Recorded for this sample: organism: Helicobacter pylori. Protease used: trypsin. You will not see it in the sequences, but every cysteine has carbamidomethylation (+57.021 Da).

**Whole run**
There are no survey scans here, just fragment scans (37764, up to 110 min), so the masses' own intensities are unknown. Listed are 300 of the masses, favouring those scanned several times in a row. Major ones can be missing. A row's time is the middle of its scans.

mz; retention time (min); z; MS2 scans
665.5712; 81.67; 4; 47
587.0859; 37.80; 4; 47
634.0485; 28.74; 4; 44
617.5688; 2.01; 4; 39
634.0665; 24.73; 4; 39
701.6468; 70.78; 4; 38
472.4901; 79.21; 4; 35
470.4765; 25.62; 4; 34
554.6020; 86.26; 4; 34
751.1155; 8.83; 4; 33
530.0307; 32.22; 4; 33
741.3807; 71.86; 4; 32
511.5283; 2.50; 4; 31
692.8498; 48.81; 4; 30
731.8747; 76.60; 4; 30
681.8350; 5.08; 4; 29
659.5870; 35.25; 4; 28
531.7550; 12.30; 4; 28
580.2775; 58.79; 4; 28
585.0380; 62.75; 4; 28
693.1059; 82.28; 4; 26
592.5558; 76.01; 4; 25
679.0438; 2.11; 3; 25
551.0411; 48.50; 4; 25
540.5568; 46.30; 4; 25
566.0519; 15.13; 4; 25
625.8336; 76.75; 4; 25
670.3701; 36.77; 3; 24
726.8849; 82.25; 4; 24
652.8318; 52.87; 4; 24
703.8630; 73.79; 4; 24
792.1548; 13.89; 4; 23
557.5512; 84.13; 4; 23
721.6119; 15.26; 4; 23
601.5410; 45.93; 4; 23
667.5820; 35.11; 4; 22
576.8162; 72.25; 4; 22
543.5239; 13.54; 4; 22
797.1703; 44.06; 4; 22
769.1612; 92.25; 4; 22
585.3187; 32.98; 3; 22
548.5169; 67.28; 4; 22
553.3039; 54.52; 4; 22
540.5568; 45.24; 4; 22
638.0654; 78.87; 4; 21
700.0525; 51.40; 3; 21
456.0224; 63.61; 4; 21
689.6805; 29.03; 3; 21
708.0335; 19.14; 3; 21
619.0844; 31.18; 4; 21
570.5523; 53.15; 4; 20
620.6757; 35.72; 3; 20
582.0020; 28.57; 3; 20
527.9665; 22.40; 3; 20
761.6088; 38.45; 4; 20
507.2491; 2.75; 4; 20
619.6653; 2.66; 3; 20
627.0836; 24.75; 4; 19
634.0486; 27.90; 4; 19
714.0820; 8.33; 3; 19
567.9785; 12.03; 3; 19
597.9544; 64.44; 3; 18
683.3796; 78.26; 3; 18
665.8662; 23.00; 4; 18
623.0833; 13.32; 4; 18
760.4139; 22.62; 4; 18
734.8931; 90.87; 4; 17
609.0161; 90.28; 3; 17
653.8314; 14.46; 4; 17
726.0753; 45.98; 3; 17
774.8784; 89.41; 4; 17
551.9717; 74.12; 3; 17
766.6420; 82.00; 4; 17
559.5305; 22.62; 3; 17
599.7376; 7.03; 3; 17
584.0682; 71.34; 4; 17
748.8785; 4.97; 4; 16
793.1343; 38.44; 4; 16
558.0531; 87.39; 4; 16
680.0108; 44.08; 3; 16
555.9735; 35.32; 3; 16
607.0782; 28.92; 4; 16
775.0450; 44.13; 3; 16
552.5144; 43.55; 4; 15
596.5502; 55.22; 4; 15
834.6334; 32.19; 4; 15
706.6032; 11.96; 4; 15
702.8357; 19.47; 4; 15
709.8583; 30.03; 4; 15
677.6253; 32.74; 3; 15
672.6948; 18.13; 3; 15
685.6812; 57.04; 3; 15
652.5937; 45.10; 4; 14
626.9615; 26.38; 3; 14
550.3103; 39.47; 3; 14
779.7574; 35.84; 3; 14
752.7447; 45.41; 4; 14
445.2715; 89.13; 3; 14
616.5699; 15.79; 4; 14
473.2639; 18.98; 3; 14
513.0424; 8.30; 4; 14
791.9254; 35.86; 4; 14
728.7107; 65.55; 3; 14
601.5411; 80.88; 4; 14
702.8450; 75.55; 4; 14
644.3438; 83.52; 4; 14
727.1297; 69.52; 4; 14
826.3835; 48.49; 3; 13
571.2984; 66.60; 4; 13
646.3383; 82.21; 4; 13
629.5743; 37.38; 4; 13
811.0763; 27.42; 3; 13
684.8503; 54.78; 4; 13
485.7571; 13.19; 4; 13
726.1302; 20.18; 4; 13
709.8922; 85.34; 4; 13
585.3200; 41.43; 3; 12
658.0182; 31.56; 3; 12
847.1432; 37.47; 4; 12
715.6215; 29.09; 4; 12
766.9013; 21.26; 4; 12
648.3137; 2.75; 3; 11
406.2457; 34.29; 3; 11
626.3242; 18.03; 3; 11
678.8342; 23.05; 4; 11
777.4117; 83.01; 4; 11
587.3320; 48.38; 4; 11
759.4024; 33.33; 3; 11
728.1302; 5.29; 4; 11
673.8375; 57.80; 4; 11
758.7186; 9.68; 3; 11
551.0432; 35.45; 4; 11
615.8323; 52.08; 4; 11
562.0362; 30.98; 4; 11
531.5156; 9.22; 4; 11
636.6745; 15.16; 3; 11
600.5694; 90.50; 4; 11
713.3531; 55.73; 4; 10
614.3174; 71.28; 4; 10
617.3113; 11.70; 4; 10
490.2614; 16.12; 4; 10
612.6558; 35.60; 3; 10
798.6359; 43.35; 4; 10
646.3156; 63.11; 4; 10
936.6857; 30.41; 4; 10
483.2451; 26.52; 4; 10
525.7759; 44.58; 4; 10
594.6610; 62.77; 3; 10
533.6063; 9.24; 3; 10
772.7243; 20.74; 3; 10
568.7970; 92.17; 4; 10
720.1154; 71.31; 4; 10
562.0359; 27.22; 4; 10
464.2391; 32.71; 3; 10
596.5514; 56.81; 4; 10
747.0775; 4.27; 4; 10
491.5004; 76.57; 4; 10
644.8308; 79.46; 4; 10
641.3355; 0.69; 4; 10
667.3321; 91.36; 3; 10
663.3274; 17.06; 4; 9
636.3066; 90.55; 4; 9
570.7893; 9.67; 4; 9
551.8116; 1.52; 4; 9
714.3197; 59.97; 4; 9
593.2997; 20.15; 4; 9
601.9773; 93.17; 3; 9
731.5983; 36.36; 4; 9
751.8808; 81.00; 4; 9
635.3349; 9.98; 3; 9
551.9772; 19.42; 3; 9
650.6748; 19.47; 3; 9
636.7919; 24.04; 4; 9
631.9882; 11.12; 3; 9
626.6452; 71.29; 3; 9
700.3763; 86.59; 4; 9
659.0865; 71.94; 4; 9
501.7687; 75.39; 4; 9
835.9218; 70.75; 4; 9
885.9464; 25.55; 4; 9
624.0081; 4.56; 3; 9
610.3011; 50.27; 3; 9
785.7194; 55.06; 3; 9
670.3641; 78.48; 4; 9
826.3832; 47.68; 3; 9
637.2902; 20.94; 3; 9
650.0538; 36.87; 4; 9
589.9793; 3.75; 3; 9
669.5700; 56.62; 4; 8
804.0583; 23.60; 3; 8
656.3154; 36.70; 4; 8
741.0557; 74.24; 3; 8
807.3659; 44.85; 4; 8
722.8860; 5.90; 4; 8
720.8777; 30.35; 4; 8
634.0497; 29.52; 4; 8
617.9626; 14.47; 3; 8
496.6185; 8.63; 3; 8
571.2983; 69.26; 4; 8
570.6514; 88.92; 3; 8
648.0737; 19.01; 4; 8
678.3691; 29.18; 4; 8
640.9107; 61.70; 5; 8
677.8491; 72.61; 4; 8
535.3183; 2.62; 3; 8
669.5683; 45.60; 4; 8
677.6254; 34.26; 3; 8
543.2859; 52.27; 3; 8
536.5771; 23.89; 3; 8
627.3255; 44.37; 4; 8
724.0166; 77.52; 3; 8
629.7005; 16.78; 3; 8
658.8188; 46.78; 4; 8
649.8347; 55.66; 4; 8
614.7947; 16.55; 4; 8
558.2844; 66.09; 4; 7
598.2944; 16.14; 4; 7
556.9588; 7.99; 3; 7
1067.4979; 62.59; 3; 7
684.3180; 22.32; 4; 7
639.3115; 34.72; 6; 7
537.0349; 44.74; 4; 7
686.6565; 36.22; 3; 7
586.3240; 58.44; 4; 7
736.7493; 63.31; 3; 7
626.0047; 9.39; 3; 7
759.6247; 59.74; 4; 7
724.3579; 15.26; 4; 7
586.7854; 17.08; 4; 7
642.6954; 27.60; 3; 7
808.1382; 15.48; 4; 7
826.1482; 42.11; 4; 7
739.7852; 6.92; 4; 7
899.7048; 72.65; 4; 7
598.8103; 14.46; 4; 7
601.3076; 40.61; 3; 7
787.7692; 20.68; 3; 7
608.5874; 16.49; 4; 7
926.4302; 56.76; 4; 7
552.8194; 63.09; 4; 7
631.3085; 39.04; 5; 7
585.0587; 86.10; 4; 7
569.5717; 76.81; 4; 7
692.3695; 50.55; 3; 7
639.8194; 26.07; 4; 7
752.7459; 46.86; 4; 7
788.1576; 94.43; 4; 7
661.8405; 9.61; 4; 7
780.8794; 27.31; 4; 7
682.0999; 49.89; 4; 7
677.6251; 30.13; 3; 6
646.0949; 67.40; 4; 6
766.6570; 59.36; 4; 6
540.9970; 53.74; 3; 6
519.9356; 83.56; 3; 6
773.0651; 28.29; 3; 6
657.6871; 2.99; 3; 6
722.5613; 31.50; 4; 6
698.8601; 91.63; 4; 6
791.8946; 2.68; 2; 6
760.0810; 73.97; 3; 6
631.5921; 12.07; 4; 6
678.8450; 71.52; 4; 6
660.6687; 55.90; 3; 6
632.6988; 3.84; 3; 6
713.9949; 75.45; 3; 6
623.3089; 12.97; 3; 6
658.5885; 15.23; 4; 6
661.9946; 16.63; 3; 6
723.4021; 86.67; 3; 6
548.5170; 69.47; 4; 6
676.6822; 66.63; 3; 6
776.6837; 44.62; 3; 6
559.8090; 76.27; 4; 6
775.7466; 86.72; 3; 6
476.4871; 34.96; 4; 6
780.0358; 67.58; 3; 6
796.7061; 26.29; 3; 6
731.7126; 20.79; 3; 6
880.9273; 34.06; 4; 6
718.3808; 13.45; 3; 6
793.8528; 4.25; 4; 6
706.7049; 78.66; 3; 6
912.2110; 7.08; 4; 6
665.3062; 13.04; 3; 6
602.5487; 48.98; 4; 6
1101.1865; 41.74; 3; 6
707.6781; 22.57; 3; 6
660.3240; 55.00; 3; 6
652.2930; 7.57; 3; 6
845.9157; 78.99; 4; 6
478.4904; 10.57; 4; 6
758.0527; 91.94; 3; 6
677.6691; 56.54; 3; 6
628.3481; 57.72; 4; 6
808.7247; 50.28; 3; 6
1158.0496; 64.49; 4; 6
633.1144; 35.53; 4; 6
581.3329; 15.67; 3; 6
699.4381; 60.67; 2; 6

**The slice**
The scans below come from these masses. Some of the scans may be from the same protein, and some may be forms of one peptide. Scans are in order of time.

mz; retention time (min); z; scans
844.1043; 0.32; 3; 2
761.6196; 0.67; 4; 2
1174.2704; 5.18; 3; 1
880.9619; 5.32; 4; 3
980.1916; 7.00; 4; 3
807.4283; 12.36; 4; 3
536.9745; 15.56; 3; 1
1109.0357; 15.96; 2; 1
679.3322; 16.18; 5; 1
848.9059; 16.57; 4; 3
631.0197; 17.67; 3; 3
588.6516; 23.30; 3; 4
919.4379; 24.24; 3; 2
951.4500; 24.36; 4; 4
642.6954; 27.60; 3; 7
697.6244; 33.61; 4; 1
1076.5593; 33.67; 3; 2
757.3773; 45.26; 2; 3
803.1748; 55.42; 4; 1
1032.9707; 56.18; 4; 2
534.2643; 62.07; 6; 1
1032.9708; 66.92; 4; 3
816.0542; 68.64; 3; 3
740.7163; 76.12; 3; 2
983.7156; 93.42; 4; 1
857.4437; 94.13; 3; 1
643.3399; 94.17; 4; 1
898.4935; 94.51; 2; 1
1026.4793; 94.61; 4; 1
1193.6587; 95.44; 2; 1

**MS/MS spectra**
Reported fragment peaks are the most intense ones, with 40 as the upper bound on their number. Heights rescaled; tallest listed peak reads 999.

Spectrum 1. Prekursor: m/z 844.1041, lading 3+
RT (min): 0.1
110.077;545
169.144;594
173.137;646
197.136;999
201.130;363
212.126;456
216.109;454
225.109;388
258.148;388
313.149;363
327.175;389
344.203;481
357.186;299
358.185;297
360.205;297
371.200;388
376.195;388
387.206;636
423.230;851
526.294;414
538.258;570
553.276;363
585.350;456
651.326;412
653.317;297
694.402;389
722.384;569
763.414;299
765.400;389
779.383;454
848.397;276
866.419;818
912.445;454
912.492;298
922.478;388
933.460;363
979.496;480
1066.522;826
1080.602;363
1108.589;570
Peak assignments:
423.230: y3
1066.522: y10
866.419: y8
538.258: y4
1108.589: b11
722.384: b7
344.203: b3
979.496: y9
585.350: b6
779.383: y7
651.326: y5
694.402: a7
258.148: y2-H2O
848.397: y8-H2O
Rank 1: PVFALGHSLGEVSAVSLSGALDFEK (prob. 85%)
From: Malonyl CoA-acyl carrier protein transacylase (fabD, A0A2T6VMS5)

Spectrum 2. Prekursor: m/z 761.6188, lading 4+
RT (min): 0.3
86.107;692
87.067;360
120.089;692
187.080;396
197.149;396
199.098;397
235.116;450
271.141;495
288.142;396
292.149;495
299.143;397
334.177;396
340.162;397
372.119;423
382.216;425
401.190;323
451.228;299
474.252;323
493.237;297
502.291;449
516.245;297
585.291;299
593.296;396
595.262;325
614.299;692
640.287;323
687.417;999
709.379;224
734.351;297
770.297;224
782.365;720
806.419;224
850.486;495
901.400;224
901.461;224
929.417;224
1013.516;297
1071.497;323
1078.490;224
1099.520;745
Peak assignments:
687.417: y6
1099.520: b9
782.365: b6
614.299: b10++
850.486: y7
334.177: b5++
929.417: b7
Rank 1: MRIEHDFIGQMEISDEVYYGIQTLR (prob. 90%)
From: Aspartate ammonia-lyase (aspA, P56149)

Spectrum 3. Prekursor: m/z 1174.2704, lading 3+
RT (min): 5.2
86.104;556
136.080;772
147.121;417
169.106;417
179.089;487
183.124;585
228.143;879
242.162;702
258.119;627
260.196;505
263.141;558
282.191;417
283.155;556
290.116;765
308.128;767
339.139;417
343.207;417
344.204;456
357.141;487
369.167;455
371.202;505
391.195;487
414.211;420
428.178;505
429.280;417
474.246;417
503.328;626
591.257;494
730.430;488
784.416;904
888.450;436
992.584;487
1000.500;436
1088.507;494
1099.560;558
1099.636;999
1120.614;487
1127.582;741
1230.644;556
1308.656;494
Peak assignments:
784.416: b7
503.328: y5
260.196: y2
992.584: y9
1120.614: y11
Rank 1: IQEVTGRPFVMANNLIEATQSTGAYVQVSGVLK (prob. 60%)
From: Aspartate ammonia-lyase (aspA, P56149), if the peptide is right

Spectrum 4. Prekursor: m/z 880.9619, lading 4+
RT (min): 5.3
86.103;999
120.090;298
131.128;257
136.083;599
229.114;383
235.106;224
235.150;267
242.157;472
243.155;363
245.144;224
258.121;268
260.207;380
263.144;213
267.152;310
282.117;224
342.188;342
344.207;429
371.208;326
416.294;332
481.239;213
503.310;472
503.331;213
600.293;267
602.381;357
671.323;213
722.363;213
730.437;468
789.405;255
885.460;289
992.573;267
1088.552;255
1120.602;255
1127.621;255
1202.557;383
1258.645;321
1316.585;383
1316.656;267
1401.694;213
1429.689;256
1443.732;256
Peak assignments:
503.310: y5
730.437: y7
243.155: y5-H2O++
602.381: y6
416.294: y4
1258.645: b11
992.573: y9
1443.732: b13
1127.621: b10
722.363: b13++
Rank 1: IQEVTGRPFVMANNLIEATQSTGAYVQVSGVLK (prob. 90%)
From: Aspartate ammonia-lyase (aspA, P56149)

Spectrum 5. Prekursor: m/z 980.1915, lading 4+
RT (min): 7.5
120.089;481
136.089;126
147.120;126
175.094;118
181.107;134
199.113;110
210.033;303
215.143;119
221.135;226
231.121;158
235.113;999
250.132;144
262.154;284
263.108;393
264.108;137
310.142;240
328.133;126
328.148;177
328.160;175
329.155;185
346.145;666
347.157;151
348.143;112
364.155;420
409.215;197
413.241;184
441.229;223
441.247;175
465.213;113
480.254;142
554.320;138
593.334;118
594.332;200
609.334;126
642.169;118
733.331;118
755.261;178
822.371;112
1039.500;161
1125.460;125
Peak assignments:
262.154: y2
310.142: b5-H2O++
409.215: y3
609.334: y5
733.331: b6-H2O
822.371: b7
Rank 1: ELQEHNAYASVASGVPAMCDGITQGYEGMELSLFSR (prob. 60%)
From: a variant or close relative of Phosphogluconate dehydratase (edd, P56111), if the peptide is right

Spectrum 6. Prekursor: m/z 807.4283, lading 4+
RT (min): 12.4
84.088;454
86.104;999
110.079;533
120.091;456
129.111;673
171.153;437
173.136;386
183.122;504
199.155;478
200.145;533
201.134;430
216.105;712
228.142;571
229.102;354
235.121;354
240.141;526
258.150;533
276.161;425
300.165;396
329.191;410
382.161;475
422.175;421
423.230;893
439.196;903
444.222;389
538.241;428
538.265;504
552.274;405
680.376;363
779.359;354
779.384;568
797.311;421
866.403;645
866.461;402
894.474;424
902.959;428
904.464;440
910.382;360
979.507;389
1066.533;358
Compared with scan 1, this peptide measures about 696.39 Da heavier. The peaks in common include that scan's y3, y7, y8, y9 and y10.
Peak assignments:
439.196: b5-NH3
423.230: y3
866.403: y8
779.384: y7
258.150: y2-H2O
538.241: y4
894.474: b18-NH3++
552.274: b6-NH3
979.507: y9
680.376: b7-NH3
1066.533: y10
Rank 1: QVNGGLKPVFALGHSLGEVSAVSLSGALDFEK (prob. 60%)
From: Malonyl CoA-acyl carrier protein transacylase (fabD, A0A2T6VMS5), if the peptide is right

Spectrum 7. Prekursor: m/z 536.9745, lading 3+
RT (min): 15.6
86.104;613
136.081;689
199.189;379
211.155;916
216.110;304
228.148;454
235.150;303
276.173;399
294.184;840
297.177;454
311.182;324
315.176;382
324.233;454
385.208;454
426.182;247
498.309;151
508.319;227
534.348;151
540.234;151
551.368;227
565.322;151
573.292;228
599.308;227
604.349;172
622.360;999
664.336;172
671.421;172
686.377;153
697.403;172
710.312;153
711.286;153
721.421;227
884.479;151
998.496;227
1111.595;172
Peak assignments:
622.360: y5
294.184: y2
385.208: b4
276.173: y2-H2O
508.319: y4
721.421: y6
604.349: y5-H2O
1111.595: y9
884.479: y7
Rank 1: SSPLIINYVNTIFK (prob. 99%)
From: DNA 3'-5' helicase (F7218_02680, A0A7K1NZC2)

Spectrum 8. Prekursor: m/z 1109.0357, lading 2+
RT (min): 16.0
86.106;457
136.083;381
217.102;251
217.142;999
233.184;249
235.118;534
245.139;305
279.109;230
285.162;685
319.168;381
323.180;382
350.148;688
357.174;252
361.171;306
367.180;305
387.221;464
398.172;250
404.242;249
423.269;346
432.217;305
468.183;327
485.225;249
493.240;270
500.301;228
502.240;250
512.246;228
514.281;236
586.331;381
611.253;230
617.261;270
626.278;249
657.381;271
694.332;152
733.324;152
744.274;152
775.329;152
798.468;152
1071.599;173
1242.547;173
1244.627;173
Peak assignments:
586.331: y4
423.269: y3
512.246: b5-NH3
1242.547: y10
Rank 1: IMLGNFVLSSGYYDAYYLK (prob. 60%)
From: Glutamyl-tRNA(Gln) amidotransferase subunit A (gatA, P56114), if the peptide is right

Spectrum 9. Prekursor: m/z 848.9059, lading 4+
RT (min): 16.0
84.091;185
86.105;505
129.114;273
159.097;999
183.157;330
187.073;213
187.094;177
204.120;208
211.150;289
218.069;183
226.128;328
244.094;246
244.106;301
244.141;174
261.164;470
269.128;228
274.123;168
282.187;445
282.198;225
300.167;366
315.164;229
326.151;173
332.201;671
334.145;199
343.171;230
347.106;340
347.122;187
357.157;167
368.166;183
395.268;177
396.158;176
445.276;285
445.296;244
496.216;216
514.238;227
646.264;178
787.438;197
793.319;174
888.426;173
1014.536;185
Peak assignments:
445.276: y4
315.164: y3-NH3
187.073: b2
787.438: y7
793.319: b7
Rank 1: GELCGEFPLAIWQTGSGTQTNMNLNEVIANK (prob. 60%)
From: Fumarate hydratase class II (fumC, O25883), if the peptide is right

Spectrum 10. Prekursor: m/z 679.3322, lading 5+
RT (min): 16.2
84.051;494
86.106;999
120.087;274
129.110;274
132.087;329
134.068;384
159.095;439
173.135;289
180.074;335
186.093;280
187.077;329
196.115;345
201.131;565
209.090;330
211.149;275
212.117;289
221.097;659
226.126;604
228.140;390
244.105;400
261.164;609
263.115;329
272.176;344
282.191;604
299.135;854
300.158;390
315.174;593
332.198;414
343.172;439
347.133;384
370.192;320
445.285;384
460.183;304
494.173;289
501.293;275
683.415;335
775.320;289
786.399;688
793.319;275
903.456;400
Peak assignments:
786.399: y14-H2O++
315.174: y3-NH3
159.095: imm. W
332.198: y3
300.158: b3
445.285: y4
460.183: b4
775.320: b7-H2O
793.319: b7
Rank 1: GELCGEFPLAIWQTGSGTQTNMNLNEVIANK (prob. 60%)
From: Fumarate hydratase class II (fumC, O25883), if the peptide is right

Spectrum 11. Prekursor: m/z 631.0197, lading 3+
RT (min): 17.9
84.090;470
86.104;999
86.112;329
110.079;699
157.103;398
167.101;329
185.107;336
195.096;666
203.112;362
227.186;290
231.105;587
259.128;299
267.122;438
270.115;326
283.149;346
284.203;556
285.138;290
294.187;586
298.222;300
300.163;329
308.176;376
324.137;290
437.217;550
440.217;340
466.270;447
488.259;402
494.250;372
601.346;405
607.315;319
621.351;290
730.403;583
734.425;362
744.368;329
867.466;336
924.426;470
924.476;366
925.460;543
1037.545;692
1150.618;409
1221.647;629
Peak assignments:
1037.545: y9
294.187: y2
1150.618: y10
601.346: y5
488.259: y4
924.476: y8
Rank 1: VGTEGLLAILGHELGHFK (prob. 90%)
From: M48 family peptidase (ECC12_06080, A0A438RYT1)

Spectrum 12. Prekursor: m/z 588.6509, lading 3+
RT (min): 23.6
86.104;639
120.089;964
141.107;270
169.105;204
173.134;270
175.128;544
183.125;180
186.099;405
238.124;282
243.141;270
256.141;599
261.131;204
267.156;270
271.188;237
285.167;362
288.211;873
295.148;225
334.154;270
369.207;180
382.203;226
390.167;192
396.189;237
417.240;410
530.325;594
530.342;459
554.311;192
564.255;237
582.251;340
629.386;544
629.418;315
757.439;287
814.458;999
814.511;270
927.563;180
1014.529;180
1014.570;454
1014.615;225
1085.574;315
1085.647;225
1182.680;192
Peak assignments:
814.458: y7
530.325: y4
629.386: y5
1014.570: y9
417.240: y3
582.251: b5
757.439: y6
564.255: b5-H2O
1085.647: y10
1182.680: y11
927.563: y8
Rank 1: ADFFTPASLGQVLEIR (prob. 90%)
From: Acyl-CoA thioesterase YbgC (ybgC, P94842)

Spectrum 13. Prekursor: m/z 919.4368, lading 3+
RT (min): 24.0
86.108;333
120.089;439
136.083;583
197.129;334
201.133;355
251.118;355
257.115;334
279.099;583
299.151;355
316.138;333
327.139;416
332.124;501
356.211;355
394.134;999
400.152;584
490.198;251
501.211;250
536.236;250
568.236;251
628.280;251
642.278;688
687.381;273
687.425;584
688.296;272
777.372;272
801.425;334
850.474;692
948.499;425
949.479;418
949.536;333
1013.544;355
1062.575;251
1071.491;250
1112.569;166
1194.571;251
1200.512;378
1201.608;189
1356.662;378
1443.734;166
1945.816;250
Peak assignments:
850.474: y7
642.278: b5
687.425: y6
1200.512: b10
1356.662: y11
1013.544: y8
1071.491: b9
1443.734: y12
Rank 1: IEHDFIGQMEISDEVYYGIQTLR (prob. 90%)
From: Aspartate ammonia-lyase (aspA, P56149)

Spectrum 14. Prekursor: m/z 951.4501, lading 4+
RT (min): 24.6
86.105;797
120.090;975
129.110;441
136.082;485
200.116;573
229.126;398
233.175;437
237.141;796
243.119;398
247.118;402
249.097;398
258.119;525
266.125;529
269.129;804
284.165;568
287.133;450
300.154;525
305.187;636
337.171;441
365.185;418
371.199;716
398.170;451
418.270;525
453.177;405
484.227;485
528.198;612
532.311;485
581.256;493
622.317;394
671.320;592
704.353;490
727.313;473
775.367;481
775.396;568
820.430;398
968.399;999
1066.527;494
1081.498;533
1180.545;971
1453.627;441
Peak assignments: none
Rank 1: no confident match

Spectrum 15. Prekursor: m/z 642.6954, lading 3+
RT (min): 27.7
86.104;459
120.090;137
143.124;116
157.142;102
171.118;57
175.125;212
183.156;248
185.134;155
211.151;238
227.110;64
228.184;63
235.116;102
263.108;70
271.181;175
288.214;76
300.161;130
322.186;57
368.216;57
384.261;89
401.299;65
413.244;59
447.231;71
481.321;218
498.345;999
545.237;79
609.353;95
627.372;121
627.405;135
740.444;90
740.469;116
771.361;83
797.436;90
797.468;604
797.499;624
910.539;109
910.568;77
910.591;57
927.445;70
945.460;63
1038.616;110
Peak assignments:
797.499: y7
910.568: y8
Rank 1: AHYKKECVLDPLILAR (prob. 60%)
From: Restriction endonuclease (B0X69_08695, A0A438QX36), if the peptide is right

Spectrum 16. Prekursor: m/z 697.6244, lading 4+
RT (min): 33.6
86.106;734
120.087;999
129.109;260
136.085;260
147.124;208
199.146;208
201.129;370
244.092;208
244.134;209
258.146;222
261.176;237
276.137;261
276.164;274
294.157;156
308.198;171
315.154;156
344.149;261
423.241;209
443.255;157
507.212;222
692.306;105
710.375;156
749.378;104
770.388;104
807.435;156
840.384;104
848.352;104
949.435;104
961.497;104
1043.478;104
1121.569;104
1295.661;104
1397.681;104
Peak assignments: none
Rank 1: unknown

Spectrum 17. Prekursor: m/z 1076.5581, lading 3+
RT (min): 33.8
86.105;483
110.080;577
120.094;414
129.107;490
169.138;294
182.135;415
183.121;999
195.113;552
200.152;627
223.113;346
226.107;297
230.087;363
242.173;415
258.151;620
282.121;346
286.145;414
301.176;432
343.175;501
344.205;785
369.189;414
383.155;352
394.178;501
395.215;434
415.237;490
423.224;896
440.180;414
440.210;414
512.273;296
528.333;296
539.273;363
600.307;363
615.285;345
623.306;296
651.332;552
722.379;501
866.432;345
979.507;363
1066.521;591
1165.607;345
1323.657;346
Relative to scan 1, this peptide measures about 697.36 Da heavier. The peaks in common include scan 1's y3, y5, y8, y9 and y10.
Peak assignments:
423.224: y3
1066.521: y10
651.332: y5
722.379: y6
440.180: b5-NH3
979.507: y9
383.155: b4-NH3
282.121: int GHS
1323.657: y13
866.432: y8
1165.607: y11
Rank 1: QVDGGLKPVFALGHSLGEVSAVSLSGALDFEK (prob. 90%)
From: Malonyl CoA-acyl carrier protein transacylase (fabD, A0A2T6VMS5) (or a close relative)

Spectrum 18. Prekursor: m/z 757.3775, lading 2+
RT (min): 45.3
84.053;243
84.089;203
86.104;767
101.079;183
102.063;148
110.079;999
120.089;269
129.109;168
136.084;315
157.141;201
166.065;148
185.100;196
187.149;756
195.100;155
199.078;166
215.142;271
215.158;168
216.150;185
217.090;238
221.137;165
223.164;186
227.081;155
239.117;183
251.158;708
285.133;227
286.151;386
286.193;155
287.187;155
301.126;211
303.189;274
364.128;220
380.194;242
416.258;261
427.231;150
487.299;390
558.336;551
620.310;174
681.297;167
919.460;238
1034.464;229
Peak assignments: none
Rank 1: unassigned

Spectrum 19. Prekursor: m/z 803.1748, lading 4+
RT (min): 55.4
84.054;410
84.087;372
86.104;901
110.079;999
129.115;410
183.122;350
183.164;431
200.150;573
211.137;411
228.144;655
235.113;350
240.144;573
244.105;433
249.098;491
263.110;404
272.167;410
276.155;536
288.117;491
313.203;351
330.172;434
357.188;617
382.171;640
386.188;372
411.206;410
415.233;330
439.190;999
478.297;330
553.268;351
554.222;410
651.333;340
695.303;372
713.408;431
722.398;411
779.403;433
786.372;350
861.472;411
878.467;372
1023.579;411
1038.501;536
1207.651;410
Peak assignments:
439.190: b5
382.171: b4
276.155: y2
779.403: y7
1023.579: b10
1207.651: b25-NH3++
651.333: y5
Rank 1: [Gln->pyro-Glu]-QVNGGLKPVFALGHSLGEVSAVSLSGALDFEK (prob. 60%)
From: Malonyl CoA-acyl carrier protein transacylase (fabD, A0A2T6VMS5), if the peptide is right

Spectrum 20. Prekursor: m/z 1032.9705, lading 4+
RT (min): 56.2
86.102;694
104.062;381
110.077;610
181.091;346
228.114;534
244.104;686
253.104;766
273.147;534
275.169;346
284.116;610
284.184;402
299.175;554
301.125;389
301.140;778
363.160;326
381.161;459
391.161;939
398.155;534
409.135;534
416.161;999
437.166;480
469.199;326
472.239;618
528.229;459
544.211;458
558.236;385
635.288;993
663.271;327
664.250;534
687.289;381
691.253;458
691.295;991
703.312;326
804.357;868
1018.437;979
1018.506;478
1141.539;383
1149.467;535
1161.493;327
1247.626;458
Peak assignments:
416.161: b3
635.288: y5
691.295: b5
1018.437: b8
391.161: int DQF
804.357: b6
472.239: y4
544.211: b4
301.125: b2
Rank 1: YHDQFIVDM[Oxidation]IQGGAGTSTNMNMNEVIANLALEYMGHK (prob. 40%) or YHDQFIVDMIQGGAGTSTNMNM[Oxidation]NEVIANLALEYMGHK (prob. 10%) or YHDQFIVDMIQGGAGTSTNM[Oxidation]NMNEVIANLALEYMGHK (prob. 10%)
From: a variant or close relative of Aspartate ammonia-lyase (aspA, P56149), if the peptide is right

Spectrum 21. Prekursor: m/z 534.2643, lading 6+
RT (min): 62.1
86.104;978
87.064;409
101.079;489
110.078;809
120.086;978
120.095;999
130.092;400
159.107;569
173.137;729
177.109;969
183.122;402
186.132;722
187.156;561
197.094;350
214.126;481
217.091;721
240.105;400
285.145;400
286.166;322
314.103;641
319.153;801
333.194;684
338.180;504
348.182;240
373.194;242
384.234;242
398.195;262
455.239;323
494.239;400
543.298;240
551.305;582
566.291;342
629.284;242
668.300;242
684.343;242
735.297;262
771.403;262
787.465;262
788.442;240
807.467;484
Peak assignments: none
Rank 1: unknown

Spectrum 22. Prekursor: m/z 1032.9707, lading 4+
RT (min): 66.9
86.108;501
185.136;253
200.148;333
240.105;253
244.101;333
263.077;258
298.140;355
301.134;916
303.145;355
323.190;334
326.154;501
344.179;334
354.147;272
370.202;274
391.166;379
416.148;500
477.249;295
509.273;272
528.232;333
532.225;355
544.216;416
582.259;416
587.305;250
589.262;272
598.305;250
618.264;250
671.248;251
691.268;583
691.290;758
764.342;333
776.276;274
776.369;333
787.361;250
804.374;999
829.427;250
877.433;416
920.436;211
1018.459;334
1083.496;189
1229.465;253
Peak assignments:
804.374: b6
301.134: b2
691.290: b5
416.148: b3
544.216: b4
877.433: y7
391.166: int DQF
1018.459: b8
764.342: y6
618.264: y5-NH3
787.361: b14-H2O++
Rank 1: YHDQFIVDM[Oxidation]IQGGAGTSTNMNMNEVIANLALEYMGHK (prob. 35%) or YHDQFIVDMIQGGAGTSTNMNM[Oxidation]NEVIANLALEYMGHK (prob. 10%) or YHDQFIVDMIQGGAGTSTNM[Oxidation]NMNEVIANLALEYMGHK (prob. 10%)
From: a variant or close relative of Aspartate ammonia-lyase (aspA, P56149), if the peptide is right

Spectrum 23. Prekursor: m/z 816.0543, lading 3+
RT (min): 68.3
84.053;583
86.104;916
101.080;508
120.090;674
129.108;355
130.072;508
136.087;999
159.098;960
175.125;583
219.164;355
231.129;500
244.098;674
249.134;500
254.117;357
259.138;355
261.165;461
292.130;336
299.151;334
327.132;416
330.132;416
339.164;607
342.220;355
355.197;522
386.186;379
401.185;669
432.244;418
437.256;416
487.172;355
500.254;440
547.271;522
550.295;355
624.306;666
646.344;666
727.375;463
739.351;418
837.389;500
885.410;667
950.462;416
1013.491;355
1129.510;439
Peak assignments:
646.344: y6
547.271: y5
727.375: b6-H2O
500.254: b4-H2O
432.244: y4
Rank 1: EFLQNLVNEQYQM[Oxidation]FVDDVAK (prob. 60%)
From: Endopeptidase IV (BB406_07345, A0AAE5U800), if the peptide is right

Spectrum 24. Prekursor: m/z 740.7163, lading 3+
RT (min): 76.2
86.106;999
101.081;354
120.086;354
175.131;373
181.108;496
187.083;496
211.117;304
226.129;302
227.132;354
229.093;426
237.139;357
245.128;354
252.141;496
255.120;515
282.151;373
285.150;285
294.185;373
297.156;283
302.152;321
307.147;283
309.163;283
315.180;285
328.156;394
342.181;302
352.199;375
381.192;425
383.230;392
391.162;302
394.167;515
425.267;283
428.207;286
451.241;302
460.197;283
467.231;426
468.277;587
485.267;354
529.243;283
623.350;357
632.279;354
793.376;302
Peak assignments: none
Rank 1: unassigned

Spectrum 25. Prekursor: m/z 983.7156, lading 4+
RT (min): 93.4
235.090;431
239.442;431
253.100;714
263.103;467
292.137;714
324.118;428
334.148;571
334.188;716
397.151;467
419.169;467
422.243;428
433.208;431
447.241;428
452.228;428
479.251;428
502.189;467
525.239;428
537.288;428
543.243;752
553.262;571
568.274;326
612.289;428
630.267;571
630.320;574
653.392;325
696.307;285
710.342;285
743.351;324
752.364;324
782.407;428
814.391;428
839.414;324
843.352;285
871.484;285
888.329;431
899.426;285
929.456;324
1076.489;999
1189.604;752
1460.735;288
Peak assignments:
1076.489: y10
543.243: y5
1189.604: y11
630.267: y6
525.239: y5-H2O
814.391: y8
743.351: y7
1460.735: y14
Rank 1: YGLIAYCSSFDQIGPITQNVEDASILFDAISGHDSK (prob. 30%) or YGLIAYCSSFDQIGPITQNVEDASLLFDAISGHDSK (prob. 30%)
From: a variant or close relative of Glutamyl-tRNA(Gln) amidotransferase subunit A (gatA, P56114), if the peptide is right

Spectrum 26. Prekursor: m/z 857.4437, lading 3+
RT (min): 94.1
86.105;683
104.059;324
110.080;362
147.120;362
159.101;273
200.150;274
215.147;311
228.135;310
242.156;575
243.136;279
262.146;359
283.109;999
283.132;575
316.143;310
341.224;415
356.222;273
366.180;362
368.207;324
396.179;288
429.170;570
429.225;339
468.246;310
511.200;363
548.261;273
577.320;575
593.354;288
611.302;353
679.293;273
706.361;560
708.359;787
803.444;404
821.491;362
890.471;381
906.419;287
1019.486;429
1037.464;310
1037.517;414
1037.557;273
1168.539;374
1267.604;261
Peak assignments:
708.359: b6
577.320: y4
706.361: y5
341.224: b3
1037.517: b9
803.444: b7-H2O
890.471: b8-H2O
366.180: int VEH
356.222: int LIE
Rank 1: LQVEHTISEMVSGLNLIEWMIK (prob. 60%)
From: Biotin carboxylase (RGC53_05360, A0AAW8XFX5), if the peptide is right

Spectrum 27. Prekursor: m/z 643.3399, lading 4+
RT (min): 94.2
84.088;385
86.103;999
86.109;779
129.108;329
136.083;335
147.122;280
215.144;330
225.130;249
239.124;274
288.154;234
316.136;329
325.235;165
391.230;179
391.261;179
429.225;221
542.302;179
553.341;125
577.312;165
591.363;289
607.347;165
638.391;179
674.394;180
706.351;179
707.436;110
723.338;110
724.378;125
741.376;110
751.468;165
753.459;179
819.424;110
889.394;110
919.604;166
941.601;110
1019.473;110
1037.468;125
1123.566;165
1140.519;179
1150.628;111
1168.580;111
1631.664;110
Peak assignments:
391.230: y3
706.351: y5
577.312: y4
1168.580: b10
Rank 1: LQVEHTISEMVSGLNLIEWMIK (prob. 60%)
From: Biotin carboxylase (RGC53_05360, A0AAW8XFX5), if the peptide is right

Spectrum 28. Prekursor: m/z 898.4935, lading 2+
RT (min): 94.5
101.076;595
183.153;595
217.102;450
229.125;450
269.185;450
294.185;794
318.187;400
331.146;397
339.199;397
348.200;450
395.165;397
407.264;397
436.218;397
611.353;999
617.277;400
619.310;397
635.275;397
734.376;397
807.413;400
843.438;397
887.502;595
Peak assignments:
611.353: y5
294.185: y2
887.502: y7
407.264: y3
Rank 1: DLPLQASALYLGFLFK (prob. 90%)
From: Biotin--[acetyl-CoA-carboxylase] ligase (HG562_05540, A0AAE7P8A4)

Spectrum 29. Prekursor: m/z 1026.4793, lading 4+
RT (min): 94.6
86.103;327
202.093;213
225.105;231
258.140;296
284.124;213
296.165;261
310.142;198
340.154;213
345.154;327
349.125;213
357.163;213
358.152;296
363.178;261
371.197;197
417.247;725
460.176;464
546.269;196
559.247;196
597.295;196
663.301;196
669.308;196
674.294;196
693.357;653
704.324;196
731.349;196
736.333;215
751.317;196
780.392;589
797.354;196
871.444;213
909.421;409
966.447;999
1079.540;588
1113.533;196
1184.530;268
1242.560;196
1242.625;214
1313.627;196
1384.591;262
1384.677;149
Peak assignments: none
Rank 1: no confident match

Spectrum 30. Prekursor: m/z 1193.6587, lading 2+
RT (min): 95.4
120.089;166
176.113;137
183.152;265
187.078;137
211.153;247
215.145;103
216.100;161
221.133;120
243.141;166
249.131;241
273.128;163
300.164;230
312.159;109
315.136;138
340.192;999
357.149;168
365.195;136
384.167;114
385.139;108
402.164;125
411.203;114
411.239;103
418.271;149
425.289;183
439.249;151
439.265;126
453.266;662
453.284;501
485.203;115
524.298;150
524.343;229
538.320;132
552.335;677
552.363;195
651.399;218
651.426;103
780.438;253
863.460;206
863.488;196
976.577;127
Peak assignments:
418.271: y4
Rank 1: FTSQGELVPLEIVVETILSAIK (prob. 60%)
From: Adenylate kinase (adk, A0A7K1P0V2), if the peptide is right

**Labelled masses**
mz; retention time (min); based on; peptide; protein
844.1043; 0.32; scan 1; PVFALGHSLGEVSAVSLSGALDFEK; fabD
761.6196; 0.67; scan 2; MRIEHDFIGQMEISDEVYYGIQTLR; aspA
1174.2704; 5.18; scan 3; IQEVTGRPFVMANNLIEATQSTGAYVQVSGVLK (uncertain); aspA, if the peptide is right
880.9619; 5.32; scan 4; IQEVTGRPFVMANNLIEATQSTGAYVQVSGVLK; aspA
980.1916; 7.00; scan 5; ELQEHNAYASVASGVPAMCDGITQGYEGMELSLFSR (uncertain); a variant or close relative of edd, if the peptide is right
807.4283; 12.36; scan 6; QVNGGLKPVFALGHSLGEVSAVSLSGALDFEK (uncertain); fabD, if the peptide is right
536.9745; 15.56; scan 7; SSPLIINYVNTIFK; DNA 3'-5' helicase (A0A7K1NZC2)
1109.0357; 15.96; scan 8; IMLGNFVLSSGYYDAYYLK (uncertain); gatA, if the peptide is right
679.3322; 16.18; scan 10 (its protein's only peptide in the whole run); GELCGEFPLAIWQTGSGTQTNMNLNEVIANK (uncertain); fumC, if the peptide is right (rests on one peptide)
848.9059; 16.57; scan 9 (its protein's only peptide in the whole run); GELCGEFPLAIWQTGSGTQTNMNLNEVIANK (uncertain); fumC, if the peptide is right (rests on one peptide)
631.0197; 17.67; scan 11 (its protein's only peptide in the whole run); VGTEGLLAILGHELGHFK; M48 family peptidase (A0A438RYT1) (rests on one peptide)
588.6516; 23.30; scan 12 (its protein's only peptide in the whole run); ADFFTPASLGQVLEIR; ybgC (rests on one peptide)
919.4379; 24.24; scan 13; IEHDFIGQMEISDEVYYGIQTLR; aspA
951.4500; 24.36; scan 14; no label; -
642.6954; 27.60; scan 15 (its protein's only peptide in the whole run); AHYKKECVLDPLILAR (uncertain); Restriction endonuclease (A0A438QX36), if the peptide is right (rests on one peptide)
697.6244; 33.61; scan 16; no label; -
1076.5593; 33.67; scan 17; QVDGGLKPVFALGHSLGEVSAVSLSGALDFEK; fabD (or a close relative)
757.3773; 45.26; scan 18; no label; -
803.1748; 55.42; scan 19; [Gln->pyro-Glu]-QVNGGLKPVFALGHSLGEVSAVSLSGALDFEK (uncertain); fabD, if the peptide is right
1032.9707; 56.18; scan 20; YHDQFIVDM[Oxidation]IQGGAGTSTNMNMNEVIANLALEYMGHK (only a guess); a variant or close relative of aspA, if the peptide is right
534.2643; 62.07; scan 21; no label; -
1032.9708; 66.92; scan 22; YHDQFIVDM[Oxidation]IQGGAGTSTNMNMNEVIANLALEYMGHK (only a guess); a variant or close relative of aspA, if the peptide is right
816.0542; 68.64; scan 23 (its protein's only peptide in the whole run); EFLQNLVNEQYQM[Oxidation]FVDDVAK (uncertain); Endopeptidase IV (A0AAE5U800), if the peptide is right (rests on one peptide)
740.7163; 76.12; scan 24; no label; -
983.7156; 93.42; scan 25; YGLIAYCSSFDQIGPITQNVEDASILFDAISGHDSK (only a guess); a variant or close relative of gatA, if the peptide is right
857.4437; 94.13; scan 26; LQVEHTISEMVSGLNLIEWMIK (uncertain); Biotin carboxylase (A0AAW8XFX5), if the peptide is right
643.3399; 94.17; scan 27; LQVEHTISEMVSGLNLIEWMIK (uncertain); Biotin carboxylase (A0AAW8XFX5), if the peptide is right
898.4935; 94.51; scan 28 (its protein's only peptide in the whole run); DLPLQASALYLGFLFK; Biotin--[acetyl-CoA-carboxylase] ligase (A0AAE7P8A4) (rests on one peptide)
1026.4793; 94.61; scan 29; no label; -
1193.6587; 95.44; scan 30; FTSQGELVPLEIVVETILSAIK (uncertain); adk, if the peptide is right

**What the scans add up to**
- Scans 1 and 17: 2 peptides of Malonyl CoA-acyl carrier protein transacylase (fabD, A0A2T6VMS5). These scans cover residues 78-109 of its 309 residues. 1 of the peptides could also come from a close relative. Scans 6 and 19 may belong here too.
- Scans 2, 4 and 13: 3 peptides of Aspartate ammonia-lyase (aspA, P56149). These scans cover residues 1-25 and 248-280 of its 468 residues. Scans 3, 20 and 22 may belong here too.